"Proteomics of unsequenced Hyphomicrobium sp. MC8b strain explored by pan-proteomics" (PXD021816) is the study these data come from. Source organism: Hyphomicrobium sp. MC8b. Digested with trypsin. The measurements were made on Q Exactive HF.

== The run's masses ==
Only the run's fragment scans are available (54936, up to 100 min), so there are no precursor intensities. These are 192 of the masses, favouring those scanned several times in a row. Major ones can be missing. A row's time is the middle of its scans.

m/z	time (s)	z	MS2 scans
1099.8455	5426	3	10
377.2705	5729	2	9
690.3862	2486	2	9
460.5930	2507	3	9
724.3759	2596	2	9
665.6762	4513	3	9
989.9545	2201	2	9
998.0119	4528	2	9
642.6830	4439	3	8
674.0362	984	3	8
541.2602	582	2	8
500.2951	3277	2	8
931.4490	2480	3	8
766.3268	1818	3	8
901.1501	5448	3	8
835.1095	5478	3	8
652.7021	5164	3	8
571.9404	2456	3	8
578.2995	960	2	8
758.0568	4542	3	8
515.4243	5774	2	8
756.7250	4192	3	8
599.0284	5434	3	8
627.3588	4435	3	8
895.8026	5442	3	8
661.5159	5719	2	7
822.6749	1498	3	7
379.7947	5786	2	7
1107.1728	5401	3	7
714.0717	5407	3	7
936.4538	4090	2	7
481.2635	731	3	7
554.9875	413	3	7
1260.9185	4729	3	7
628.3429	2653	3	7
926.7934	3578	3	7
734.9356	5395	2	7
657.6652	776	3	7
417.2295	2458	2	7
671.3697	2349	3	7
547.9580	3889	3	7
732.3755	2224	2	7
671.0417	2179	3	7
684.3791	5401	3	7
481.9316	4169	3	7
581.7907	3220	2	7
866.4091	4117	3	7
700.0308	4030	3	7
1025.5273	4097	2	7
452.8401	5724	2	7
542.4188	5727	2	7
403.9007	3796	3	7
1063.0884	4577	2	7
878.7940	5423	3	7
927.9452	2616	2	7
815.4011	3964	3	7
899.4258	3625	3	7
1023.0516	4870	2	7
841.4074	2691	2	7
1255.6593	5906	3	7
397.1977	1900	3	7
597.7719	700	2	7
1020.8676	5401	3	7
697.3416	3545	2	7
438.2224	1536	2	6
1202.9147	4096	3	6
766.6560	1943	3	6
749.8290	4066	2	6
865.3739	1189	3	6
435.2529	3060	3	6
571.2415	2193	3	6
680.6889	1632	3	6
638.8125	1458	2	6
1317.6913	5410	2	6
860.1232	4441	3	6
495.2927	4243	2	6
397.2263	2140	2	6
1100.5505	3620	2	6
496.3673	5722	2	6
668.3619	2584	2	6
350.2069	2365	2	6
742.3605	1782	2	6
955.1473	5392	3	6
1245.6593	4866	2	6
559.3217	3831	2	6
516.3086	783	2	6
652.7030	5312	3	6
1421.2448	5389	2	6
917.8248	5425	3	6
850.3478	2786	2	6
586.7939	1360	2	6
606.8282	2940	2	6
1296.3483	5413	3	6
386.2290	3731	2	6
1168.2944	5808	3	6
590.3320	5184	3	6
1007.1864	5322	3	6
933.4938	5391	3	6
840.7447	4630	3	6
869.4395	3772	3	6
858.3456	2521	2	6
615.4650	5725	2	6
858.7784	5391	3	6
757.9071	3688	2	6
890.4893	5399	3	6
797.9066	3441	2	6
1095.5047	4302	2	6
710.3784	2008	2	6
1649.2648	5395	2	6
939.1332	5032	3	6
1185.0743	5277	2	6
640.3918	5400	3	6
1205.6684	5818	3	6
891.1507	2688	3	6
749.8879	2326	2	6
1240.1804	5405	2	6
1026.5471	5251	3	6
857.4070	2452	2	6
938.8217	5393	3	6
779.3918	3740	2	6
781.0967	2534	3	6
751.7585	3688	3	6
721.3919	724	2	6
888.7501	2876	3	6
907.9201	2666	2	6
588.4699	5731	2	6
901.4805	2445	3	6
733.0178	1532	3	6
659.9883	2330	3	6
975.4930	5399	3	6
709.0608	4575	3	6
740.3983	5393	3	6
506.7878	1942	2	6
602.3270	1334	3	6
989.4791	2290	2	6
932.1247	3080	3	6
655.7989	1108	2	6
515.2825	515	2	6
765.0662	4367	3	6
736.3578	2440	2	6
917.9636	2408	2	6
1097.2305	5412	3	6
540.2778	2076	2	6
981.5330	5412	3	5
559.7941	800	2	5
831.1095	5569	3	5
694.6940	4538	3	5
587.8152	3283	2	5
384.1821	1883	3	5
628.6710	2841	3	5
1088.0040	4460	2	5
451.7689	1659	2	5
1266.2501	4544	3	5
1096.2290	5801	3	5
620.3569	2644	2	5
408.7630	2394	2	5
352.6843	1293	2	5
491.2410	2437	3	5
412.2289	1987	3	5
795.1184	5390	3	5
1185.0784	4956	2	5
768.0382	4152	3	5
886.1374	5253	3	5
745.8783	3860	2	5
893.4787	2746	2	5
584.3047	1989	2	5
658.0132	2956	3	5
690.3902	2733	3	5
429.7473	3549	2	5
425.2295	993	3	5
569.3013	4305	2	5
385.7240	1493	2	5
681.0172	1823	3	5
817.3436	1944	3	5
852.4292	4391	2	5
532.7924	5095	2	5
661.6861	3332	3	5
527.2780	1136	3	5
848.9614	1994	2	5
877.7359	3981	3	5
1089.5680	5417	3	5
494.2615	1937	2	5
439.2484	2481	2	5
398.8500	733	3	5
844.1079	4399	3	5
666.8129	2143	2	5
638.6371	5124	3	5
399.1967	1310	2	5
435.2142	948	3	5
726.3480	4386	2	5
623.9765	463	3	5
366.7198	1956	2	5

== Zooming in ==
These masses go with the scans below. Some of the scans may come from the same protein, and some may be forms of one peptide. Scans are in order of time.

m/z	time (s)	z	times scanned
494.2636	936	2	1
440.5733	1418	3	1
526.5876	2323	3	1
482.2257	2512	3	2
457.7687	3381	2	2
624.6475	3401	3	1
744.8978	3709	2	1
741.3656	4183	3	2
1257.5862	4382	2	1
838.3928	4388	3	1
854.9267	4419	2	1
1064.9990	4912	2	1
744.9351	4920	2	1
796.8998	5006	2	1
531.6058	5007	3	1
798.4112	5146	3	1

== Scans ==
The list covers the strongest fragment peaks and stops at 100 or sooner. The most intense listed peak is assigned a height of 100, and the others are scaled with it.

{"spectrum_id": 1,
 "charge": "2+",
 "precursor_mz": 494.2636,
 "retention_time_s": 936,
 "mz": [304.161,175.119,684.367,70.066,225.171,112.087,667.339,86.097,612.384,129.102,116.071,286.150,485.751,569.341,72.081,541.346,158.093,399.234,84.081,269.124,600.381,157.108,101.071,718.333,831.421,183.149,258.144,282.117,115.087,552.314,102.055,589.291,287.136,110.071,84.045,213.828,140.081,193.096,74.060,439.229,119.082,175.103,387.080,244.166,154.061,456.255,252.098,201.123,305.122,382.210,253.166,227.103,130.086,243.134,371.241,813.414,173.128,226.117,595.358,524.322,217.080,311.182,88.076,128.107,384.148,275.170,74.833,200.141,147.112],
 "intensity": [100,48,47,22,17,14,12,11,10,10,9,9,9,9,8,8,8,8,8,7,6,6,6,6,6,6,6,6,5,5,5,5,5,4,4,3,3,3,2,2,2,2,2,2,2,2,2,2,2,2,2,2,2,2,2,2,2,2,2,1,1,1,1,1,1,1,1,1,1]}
Putative peptide: RIEGIDER (99%)
Interpreted peaks:
304.161 → y_2
175.119 → y_1
684.367 → b_6
112.087 → Imm-R-17
667.339 → b_6-17
86.097 → Imm-L/I
286.150 → y_2-18
485.751 → parent-17^2+
569.341 → b_5
541.346 → a_5
158.093 → y_1-17
399.234 → b_3
157.108 → y_1-18
718.333 → y_6
831.421 → y_7
552.314 → b_5-17
102.055 → Imm-E
589.291 → y_5
287.136 → y_2-17
84.045 → Imm-E-18
439.229 → b_4-17
456.255 → b_4
382.210 → b_3-17
253.166 → b_2-17
243.134 → int IE
371.241 → a_3
813.414 → b_7

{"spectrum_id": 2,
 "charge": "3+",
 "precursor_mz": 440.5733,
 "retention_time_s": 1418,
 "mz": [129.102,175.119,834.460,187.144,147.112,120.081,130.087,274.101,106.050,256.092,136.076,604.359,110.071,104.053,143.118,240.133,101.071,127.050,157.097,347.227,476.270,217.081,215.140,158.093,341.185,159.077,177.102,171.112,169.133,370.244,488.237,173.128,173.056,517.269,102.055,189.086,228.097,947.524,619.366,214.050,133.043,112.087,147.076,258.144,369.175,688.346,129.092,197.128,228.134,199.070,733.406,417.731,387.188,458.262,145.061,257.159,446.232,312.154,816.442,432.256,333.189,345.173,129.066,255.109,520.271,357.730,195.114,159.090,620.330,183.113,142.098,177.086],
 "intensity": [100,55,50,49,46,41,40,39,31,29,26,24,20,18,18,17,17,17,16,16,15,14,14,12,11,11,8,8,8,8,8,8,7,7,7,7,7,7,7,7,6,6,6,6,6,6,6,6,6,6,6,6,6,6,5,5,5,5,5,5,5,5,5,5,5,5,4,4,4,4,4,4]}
Putative peptide: VGDTLTEKESLK (98%)
Interpreted peaks:
129.102 → a_2
834.460 → y_7
147.112 → y_1
130.087 → y_1-17
274.101 → int GDT
256.092 → int GDT-18
604.359 → y_5
157.097 → b_2
347.227 → y_3
476.270 → y_4
488.237 → int TEKE
102.055 → Imm-E
369.175 → int EKE-18
733.406 → y_6
417.731 → y_7^2+
387.188 → int EKE
458.262 → y_4-18
816.442 → y_7-18
345.173 → int KES

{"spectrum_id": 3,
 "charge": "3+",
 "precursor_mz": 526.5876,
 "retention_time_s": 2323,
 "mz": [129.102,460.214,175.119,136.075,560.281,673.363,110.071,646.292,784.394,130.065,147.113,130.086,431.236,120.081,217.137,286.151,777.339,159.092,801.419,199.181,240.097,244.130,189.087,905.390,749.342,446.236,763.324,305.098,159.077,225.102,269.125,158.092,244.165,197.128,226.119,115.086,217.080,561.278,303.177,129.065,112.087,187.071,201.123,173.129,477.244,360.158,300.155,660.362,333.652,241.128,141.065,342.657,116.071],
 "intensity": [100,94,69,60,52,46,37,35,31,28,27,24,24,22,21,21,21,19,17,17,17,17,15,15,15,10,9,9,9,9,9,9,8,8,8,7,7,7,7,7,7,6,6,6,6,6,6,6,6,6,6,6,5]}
Putative peptide: TRSDWMQIEQQR (99%)
Interpreted peaks:
460.214 → b_4
175.119 → y_1
560.281 → y_4
673.363 → y_5
646.292 → b_5
784.394 → y_6-17
431.236 → y_3
286.151 → y_2-17
777.339 → b_6
159.092 → Imm-W
801.419 → y_6
905.390 → b_7
749.342 → a_6
158.092 → y_1-17
303.177 → y_2
112.087 → Imm-R-17
241.128 → b_2-17

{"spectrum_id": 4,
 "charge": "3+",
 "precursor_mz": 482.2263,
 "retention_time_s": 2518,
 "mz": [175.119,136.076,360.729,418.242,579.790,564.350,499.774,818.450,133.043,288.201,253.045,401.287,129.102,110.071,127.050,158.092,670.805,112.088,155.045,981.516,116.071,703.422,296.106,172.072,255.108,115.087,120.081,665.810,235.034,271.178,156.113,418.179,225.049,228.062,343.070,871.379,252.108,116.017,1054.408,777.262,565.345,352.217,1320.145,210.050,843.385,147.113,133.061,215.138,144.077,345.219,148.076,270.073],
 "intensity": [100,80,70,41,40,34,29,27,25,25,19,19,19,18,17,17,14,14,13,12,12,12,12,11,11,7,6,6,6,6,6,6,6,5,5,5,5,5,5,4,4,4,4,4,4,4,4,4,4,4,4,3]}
Putative peptide: NGDC[Carbamidomethyl]YDRYLIR (99%)
Interpreted peaks:
175.119 → y_1
136.076 → Imm-Y
360.729 → y_5^2+
418.242 → y_6^2+
579.790 → y_8^2+
564.350 → y_4
499.774 → y_7^2+
818.450 → y_6-17
133.043 → Imm-C(cam)
288.201 → y_2
401.287 → y_3
158.092 → y_1-17
112.088 → Imm-R-17
155.045 → b_2-17
981.516 → y_7-17
703.422 → y_5-17
172.072 → b_2
665.810 → y_10^2+
271.178 → y_2-17
352.217 → y_5-17^2+
144.077 → a_2
270.073 → b_3-17

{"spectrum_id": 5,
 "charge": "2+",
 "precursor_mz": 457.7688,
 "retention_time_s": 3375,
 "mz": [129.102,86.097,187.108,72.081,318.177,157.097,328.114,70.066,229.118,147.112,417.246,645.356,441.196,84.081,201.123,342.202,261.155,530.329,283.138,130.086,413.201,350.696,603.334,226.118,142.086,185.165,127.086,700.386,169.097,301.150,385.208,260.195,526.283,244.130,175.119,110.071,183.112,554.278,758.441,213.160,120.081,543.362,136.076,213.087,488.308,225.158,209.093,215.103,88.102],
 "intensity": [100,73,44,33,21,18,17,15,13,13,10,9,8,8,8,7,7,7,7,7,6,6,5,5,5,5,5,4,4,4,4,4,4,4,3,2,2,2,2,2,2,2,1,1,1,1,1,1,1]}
Putative peptide: GVLDLVGNK (99%)
Interpreted peaks:
129.102 → a_2
86.097 → Imm-L/I
72.081 → Imm-V
318.177 → y_3
157.097 → b_2
229.118 → int LD
147.112 → y_1
417.246 → y_4
645.356 → y_6
84.081 → Imm-K-17
201.123 → int LD-28
342.202 → int LDL
261.155 → y_2
530.329 → y_5
130.086 → y_1-17
185.165 → int VL-28
301.150 → y_3-17
385.208 → b_4
244.130 → y_2-17
758.441 → y_7
213.160 → int VL

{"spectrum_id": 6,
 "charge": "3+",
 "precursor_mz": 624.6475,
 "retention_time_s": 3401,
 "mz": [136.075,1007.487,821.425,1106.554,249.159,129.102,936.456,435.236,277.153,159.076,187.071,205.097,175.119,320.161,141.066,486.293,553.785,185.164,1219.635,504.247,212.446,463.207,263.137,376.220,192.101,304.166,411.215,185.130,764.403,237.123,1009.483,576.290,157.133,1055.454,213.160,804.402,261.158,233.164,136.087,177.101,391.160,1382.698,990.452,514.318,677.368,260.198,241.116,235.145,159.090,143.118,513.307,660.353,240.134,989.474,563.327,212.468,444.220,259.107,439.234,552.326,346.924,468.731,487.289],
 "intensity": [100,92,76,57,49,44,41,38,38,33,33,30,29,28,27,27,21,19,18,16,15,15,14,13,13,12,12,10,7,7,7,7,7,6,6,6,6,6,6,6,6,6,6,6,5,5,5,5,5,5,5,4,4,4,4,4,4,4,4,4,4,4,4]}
Putative peptide: GEFGVYLVADGSNKPYR (99%)
Interpreted peaks:
136.075 → Imm-Y
1007.487 → y_9
821.425 → y_7
1106.554 → y_10
249.159 → int YL-28
936.456 → y_8
435.236 → y_3
277.153 → int YL
159.076 → a_2
187.071 → b_2
205.097 → int FG
175.119 → y_1
320.161 → int GVY
553.785 → y_10^2+
185.164 → int LV-28
1219.635 → y_11
504.247 → y_9^2+
263.137 → int VY
376.220 → int VYL
304.166 → int FGV
411.215 → y_7^2+
764.403 → y_6
213.160 → int LV
804.402 → y_7-17
177.101 → int FG-28
391.160 → b_4
1382.698 → y_12
990.452 → y_9-17
677.368 → y_5
235.145 → int VY-28
989.474 → y_9-18
563.327 → y_4
468.731 → y_8^2+

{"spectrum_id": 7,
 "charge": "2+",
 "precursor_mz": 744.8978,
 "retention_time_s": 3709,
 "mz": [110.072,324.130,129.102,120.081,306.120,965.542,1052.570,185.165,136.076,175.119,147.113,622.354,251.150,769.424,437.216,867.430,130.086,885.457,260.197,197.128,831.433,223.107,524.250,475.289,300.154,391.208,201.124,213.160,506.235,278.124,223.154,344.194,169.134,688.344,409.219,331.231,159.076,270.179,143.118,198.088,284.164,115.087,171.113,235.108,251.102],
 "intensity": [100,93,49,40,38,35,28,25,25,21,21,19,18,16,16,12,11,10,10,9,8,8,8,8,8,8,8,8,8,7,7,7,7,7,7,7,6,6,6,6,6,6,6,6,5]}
Putative peptide: EGHLSPVFFGSALK (99%)
Interpreted peaks:
110.072 → Imm-H
324.130 → b_3
129.102 → y_1-18
120.081 → Imm-F
306.120 → b_3-18
965.542 → y_9
1052.570 → y_10
147.113 → y_1
622.354 → y_6
251.150 → int HL
769.424 → y_7
437.216 → b_4
867.430 → b_8
130.086 → y_1-17
260.197 → y_2
197.128 → int PV
524.250 → b_5
475.289 → y_5
201.124 → int LS
506.235 → b_5-18
223.154 → int HL-28
344.194 → int PVF
169.134 → int PV-28
409.219 → a_4
331.231 → y_3
159.076 → a_2

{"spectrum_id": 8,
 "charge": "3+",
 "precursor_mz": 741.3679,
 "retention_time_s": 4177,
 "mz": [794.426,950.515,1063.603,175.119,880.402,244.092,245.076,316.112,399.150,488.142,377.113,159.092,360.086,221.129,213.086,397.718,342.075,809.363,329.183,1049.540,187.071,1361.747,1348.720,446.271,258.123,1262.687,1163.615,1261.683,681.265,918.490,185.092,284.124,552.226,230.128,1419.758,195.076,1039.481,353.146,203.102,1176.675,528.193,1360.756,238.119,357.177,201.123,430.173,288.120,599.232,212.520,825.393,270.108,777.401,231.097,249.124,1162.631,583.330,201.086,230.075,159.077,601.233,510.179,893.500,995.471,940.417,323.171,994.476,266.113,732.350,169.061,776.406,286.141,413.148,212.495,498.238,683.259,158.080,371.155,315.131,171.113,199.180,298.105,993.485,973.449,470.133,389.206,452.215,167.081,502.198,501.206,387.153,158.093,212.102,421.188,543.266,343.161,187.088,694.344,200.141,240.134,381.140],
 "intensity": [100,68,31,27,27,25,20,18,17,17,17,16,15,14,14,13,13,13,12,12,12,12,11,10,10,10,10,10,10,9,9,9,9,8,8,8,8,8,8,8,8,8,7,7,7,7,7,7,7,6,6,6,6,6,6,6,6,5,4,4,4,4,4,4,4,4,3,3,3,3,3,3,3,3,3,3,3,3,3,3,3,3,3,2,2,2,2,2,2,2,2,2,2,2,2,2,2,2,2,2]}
Putative peptide: ETADEAWAGDIIGVPNHGTLR (99%)
Interpreted peaks:
794.426 → y_7
950.515 → y_9
1063.603 → y_10
175.119 → y_1
880.402 → b_17-17^2+
244.092 → int AGD
245.076 → int DE
316.112 → int ADE
399.150 → b_4-18
159.092 → Imm-W
213.086 → b_2-18
397.718 → y_7^2+
187.071 → int AD
1348.720 → y_13
446.271 → y_4
258.123 → int AW
284.124 → b_3-18
230.128 → int AW-28
1419.758 → y_14
203.102 → a_2
1176.675 → y_11
528.193 → b_5-18
357.177 → int AGDI
430.173 → int WAGD
288.120 → int TAD
599.232 → b_6-18
270.108 → int TAD-18
777.401 → y_7-17
231.097 → b_2
583.330 → y_5
201.086 → int EA
159.077 → int GT
893.500 → y_8
776.406 → y_7-18
286.141 → int GDI
171.113 → int IG
298.105 → int ADE-18
389.206 → y_7-17^2+
387.153 → int ADEA
158.093 → y_1-17
212.102 → int PN
Looks chimeric with: AAMDSGVARNPIVDMEGYVAR [z=3] - y_7 825.393, y_8 940.417, b_10 973.449, y_9 1039.481

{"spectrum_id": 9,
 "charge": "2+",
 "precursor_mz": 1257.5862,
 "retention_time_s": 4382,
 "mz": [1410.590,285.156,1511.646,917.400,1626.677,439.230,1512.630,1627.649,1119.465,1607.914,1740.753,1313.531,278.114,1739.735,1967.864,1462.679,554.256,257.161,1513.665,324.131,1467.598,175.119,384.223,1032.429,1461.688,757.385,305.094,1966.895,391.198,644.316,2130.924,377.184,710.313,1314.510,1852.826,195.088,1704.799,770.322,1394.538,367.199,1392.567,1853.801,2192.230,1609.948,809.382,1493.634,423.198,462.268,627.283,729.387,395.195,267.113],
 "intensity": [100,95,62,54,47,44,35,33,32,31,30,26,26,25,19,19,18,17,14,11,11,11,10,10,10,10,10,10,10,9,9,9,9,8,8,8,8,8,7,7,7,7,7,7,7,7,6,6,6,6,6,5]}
Putative peptide: NGIVYNLLDTPGHSDFSEDTYR isolated at M+1 (85%) or NGIVYN[Deamidated]LLDTPGHSDFSEDTYR (15%)
Interpreted peaks (first sequence):
1410.590 → y_12
285.156 → b_3
1511.646 → y_13
917.400 → y_7
1626.677 → y_14
439.230 → y_3
1119.465 → y_9
1313.531 → y_11
278.114 → int YN
1739.735 → y_15
554.256 → y_4
257.161 → a_3
175.119 → y_1
384.223 → b_4
1032.429 → y_8
757.385 → b_7-17
1966.895 → y_17
391.198 → int YNL
644.316 → b_6-17
377.184 → int VYN
1852.826 → y_16
195.088 → int GH
770.322 → y_6
367.199 → b_4-17
1392.567 → y_12-18
1493.634 → y_13-18

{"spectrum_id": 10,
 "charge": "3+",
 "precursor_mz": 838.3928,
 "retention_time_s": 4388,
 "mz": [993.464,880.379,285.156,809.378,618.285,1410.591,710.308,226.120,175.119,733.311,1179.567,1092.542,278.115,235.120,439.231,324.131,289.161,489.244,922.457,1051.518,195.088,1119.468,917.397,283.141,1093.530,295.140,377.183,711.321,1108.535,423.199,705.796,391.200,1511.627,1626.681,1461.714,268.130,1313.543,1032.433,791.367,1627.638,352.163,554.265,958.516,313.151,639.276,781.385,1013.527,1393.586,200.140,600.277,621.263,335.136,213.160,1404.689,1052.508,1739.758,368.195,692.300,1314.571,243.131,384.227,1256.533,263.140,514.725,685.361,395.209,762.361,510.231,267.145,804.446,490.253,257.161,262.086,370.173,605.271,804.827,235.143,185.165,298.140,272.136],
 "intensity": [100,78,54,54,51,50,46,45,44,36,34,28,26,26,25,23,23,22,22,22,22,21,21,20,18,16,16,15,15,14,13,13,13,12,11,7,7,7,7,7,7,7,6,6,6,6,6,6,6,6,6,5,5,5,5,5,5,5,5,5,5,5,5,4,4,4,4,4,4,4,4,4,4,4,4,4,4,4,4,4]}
Putative peptide: NGIVYNLLDTPGHSDFSEDTYR (99%)
Interpreted peaks:
285.156 → b_3
1410.591 → y_12
175.119 → y_1
439.231 → y_3
1119.468 → y_9
917.397 → y_7
377.183 → int VYN
705.796 → y_12^2+
391.200 → int YNL
1511.627 → y_13
1626.681 → y_14
268.130 → b_3-17
1313.543 → y_11
1032.433 → y_8
554.265 → y_4
1393.586 → y_12-17
1739.758 → y_15
384.227 → b_4
1256.533 → y_10
267.145 → b_3-18
257.161 → a_3
804.827 → y_14-18^2+

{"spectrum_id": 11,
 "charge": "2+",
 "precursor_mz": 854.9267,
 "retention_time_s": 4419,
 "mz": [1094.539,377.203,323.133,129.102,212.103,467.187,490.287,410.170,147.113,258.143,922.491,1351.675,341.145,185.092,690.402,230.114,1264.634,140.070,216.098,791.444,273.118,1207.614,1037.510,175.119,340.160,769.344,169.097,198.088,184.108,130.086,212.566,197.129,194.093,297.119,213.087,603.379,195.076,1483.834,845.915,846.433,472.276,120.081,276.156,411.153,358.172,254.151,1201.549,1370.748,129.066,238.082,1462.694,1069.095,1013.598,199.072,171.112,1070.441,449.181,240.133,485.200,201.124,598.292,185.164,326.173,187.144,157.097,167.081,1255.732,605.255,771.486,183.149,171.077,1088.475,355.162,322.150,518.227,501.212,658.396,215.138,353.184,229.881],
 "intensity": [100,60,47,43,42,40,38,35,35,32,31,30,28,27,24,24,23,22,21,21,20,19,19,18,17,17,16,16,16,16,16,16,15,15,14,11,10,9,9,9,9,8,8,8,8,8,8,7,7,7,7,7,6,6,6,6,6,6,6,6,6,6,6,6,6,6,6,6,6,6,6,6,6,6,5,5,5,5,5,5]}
Putative peptide: unidentified

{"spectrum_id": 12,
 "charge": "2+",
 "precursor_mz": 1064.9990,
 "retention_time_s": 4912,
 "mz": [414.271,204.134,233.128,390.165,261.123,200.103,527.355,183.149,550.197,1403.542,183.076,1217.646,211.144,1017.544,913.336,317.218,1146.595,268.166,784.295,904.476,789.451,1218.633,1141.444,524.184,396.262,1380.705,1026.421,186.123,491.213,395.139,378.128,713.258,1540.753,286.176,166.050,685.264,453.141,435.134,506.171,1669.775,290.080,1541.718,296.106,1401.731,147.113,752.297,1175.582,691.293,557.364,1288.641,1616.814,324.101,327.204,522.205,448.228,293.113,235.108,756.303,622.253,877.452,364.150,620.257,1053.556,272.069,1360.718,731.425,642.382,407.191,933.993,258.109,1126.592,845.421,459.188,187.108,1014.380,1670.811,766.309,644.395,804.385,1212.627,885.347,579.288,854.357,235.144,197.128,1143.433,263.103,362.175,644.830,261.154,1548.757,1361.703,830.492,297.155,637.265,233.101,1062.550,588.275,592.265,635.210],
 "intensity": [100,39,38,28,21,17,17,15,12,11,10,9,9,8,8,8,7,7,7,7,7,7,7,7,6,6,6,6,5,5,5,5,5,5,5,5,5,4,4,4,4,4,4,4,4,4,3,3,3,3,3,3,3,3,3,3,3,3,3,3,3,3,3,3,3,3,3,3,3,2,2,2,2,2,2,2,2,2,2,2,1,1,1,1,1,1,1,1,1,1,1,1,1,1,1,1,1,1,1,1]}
Putative peptide: no peptide assigned

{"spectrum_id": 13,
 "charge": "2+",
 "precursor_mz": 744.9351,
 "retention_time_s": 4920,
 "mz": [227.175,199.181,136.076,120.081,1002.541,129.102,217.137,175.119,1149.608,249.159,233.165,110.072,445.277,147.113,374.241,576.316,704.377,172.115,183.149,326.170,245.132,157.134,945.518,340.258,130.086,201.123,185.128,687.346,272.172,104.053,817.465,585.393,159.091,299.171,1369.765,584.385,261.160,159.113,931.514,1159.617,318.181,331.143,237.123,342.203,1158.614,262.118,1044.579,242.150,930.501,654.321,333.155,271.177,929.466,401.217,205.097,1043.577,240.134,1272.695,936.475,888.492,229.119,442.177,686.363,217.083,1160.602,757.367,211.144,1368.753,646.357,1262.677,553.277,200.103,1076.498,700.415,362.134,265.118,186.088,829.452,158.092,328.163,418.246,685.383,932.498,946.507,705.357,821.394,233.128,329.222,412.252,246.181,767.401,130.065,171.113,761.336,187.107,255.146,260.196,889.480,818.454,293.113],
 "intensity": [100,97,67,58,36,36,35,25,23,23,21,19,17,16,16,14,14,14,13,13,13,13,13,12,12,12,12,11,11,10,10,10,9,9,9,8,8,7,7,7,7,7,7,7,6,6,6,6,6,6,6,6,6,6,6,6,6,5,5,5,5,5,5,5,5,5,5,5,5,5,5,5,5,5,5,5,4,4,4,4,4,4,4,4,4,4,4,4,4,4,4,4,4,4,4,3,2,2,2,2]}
Putative peptide: LLLFGGAIQMAGAVK (99%)
Interpreted peaks:
227.175 → b_2
199.181 → a_2
120.081 → Imm-F
1002.541 → y_11
129.102 → y_1-18
1149.608 → y_12
233.165 → int LF-28
445.277 → y_5
147.113 → y_1
374.241 → y_4
576.316 → y_6
704.377 → y_7
157.134 → int AI-28
945.518 → y_10
340.258 → b_3
130.086 → y_1-17
185.128 → int AI
687.346 → y_7-17
104.053 → Imm-M
817.465 → y_8
299.171 → int GGAI
261.160 → int LF
318.181 → int LFG
331.143 → int QMA
262.118 → int FGG
242.150 → int IQ
333.155 → int FGGA
205.097 → int FG
888.492 → y_9
200.103 → int AGA
186.088 → int GGA
246.181 → y_2
171.113 → int AV

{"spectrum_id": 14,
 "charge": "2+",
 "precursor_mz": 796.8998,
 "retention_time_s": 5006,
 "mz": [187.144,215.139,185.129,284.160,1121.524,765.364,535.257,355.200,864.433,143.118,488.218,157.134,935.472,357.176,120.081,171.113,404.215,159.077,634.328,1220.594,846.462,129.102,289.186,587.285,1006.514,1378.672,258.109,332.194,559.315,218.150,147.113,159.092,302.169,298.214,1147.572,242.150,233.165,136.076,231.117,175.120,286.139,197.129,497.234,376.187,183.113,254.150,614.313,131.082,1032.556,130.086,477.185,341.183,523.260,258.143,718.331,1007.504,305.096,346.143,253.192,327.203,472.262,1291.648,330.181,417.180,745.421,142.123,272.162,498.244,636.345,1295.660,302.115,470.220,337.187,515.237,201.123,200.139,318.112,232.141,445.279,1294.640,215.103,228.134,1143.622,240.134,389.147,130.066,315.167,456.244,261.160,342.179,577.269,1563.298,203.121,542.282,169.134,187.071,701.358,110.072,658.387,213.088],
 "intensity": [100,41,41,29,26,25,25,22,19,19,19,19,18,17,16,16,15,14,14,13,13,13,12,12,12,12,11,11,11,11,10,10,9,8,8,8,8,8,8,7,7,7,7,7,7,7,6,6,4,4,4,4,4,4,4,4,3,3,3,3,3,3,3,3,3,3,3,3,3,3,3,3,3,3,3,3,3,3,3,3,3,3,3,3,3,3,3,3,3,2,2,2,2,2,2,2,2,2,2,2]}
Putative peptide: TLSAVDAAVMVMDAAK (90%)
Interpreted peaks:
187.144 → a_2
215.139 → b_2
284.160 → b_3-18
1121.524 → y_11
765.364 → y_7
535.257 → y_5
355.200 → b_4-18
864.433 → y_8
143.118 → int AV-28
935.472 → y_9
357.176 → int AVDA
171.113 → int AV
404.215 → y_4
159.077 → int SA
634.328 → y_6
1220.594 → y_12
129.102 → y_1-18
289.186 → y_3
1006.514 → y_10
1378.672 → y_14
258.109 → int DAA
218.150 → y_2
147.113 → y_1
302.169 → b_3
242.150 → int AAV
231.117 → int VM
286.139 → int AVD
197.129 → b_2-18
131.082 → int SA-28
130.086 → y_1-17
477.185 → int MVMD
258.143 → int SAV
346.143 → int VMD
1291.648 → y_13
417.180 → int VMDA
272.162 → y_3-17
201.123 → y_2-17
200.139 → y_2-18
318.112 → int MDA
215.103 → int VD
240.134 → int SAV-18
389.147 → int MDAA
203.121 → int VM-28
187.071 → int DA
Looks chimeric with: IALFDWTSVNLNAK [z=2] - b_2 185.129, b_3 298.214, y_3 332.194, b_4 445.279, y_6 658.387, y_7 745.421, b_10 1147.572, y_11 1294.640

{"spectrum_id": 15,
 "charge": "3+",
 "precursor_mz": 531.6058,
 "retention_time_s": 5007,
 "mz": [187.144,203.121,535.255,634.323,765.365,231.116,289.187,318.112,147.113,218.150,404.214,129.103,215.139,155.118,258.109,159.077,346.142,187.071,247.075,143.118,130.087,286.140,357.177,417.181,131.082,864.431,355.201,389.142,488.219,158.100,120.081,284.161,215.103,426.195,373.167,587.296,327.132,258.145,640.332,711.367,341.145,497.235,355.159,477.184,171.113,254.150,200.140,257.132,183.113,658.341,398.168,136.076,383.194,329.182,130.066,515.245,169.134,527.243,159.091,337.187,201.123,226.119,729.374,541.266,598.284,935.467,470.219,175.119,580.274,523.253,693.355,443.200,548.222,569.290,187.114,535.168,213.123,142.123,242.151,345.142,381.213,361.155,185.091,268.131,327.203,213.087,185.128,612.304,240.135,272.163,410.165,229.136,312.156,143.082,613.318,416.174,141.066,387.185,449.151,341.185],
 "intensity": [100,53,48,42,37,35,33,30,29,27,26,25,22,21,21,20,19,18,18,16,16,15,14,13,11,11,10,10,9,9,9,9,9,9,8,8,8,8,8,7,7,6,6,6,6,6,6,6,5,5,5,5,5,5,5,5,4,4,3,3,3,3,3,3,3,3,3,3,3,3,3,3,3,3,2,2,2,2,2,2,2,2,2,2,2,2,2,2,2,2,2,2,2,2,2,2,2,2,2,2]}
The same neutral mass as scan 14, in a different charge state and at about the same time. Recurring here: scan 14's y_2, y_3, y_4, y_5, y_6, y_7, y_8 and y_9.
Putative peptide: TLSAVDAAVMVMDAAK (99%)
Interpreted peaks:
187.144 → a_2
203.121 → int VM-28
535.255 → y_5
634.323 → y_6
765.365 → y_7
231.116 → int VM
289.187 → y_3
318.112 → int MDA
147.113 → y_1
218.150 → y_2
404.214 → y_4
129.103 → y_1-18
215.139 → b_2
258.109 → int DAA
159.077 → int SA
346.142 → int VMD
187.071 → int DA
247.075 → int MD
143.118 → int AV-28
130.087 → y_1-17
286.140 → int AVD
357.177 → int AVDA
417.181 → int VMDA
131.082 → int SA-28
864.431 → y_8
355.201 → b_4-18
284.161 → b_3-18
215.103 → int VD
258.145 → int SAV
640.332 → b_7-18
711.367 → b_8-18
477.184 → int MVMD
171.113 → int AV
200.140 → y_2-18
658.341 → b_7
201.123 → y_2-17
729.374 → b_8
935.467 → y_9
569.290 → b_6-18
242.151 → int AAV
268.131 → y_5^2+
240.135 → int SAV-18
272.163 → y_3-17
143.082 → int AA
141.066 → int SA-18
387.185 → y_4-17

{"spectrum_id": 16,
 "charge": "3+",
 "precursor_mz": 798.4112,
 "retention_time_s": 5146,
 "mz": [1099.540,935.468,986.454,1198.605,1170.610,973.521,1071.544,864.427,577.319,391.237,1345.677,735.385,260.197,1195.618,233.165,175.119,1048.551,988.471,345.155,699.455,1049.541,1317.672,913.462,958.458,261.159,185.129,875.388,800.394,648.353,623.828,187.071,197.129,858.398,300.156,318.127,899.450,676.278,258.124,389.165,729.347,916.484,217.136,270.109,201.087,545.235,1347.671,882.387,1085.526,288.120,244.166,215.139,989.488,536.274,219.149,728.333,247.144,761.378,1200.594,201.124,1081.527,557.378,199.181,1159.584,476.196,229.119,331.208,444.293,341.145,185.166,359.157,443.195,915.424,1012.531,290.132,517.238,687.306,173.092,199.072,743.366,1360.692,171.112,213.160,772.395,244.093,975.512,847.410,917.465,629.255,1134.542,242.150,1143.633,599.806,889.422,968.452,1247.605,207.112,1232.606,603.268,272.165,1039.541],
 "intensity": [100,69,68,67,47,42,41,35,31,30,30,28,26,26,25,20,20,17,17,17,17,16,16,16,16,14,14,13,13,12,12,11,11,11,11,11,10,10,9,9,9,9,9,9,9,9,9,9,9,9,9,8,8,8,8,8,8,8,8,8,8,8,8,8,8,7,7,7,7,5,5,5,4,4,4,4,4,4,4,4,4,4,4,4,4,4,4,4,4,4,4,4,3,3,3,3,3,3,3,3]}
Putative peptide: GEIATDRDGALVFLAESAWMLK (99%)
Interpreted peaks:
1099.540 → b_11
935.468 → y_8
986.454 → b_10
1198.605 → b_12
1170.610 → a_12
1071.544 → a_11
864.427 → y_7
577.319 → y_4
391.237 → y_3
1345.677 → b_13
735.385 → y_6
260.197 → y_2
1195.618 → y_10
233.165 → int FL-28
1048.551 → y_9
345.155 → int SAW
1317.672 → a_13
958.458 → a_10
261.159 → int FL
185.129 → int IA
648.353 → y_5
187.071 → b_2
858.398 → b_8
300.156 → b_3
318.127 → int WM
258.124 → int AW
389.165 → int AWM
270.109 → int ATD-18
201.087 → int AE
288.120 → int ATD
219.149 → int VF-28
247.144 → int VF
1081.527 → b_11-18
1159.584 → y_21-18^2+
476.196 → int SAWM
185.166 → int LV-28
359.157 → int AESA
915.424 → b_9
290.132 → int WM-28
173.092 → int AT
743.366 → b_7
213.160 → int LV
244.093 → int DGA
847.410 → y_7-17
917.465 → y_8-18
242.150 → int GAL
599.806 → b_12^2+
968.452 → b_10-18

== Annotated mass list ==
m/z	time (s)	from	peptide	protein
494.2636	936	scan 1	RIEGIDER	prfC
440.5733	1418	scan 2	VGDTLTEKESLK	prfC
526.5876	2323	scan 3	TRSDWMQIEQQR	prfC
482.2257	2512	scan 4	NGDC[Carbamidomethyl]YDRYLIR	nuoD
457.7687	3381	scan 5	GVLDLVGNK	prfC
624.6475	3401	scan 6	GEFGVYLVADGSNKPYR	a variant or close relative of nuoD
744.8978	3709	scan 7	EGHLSPVFFGSALK	prfC
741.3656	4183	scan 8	ETADEAWAGDIIGVPNHGTLR	prfC
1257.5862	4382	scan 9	NGIVYNLLDTPGHSDFSEDTYR isolated at M+1	a variant or close relative of prfC
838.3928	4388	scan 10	NGIVYNLLDTPGHSDFSEDTYR	a variant or close relative of prfC
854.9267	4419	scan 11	unassigned	-
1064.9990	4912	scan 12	unassigned	-
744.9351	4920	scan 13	LLLFGGAIQMAGAVK	prfC
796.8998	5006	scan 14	TLSAVDAAVMVMDAAK	prfC
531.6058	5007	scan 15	TLSAVDAAVMVMDAAK	prfC
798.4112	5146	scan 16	GEIATDRDGALVFLAESAWMLK	a variant or close relative of prfC

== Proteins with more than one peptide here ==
- Scans 1, 2, 3, 5, 7, 8, 9, 10, 13, 14, 15 and 16: 10 peptides of Peptide chain release factor 3 (prfC, A0A1I7NT30, Hyphomicrobium facile) or of its close relatives.
- Scans 4 and 6: 2 peptides of NADH-quinone oxidoreductase subunit D (nuoD, A0A1I7NG75, Hyphomicrobium facile) or of its close relatives.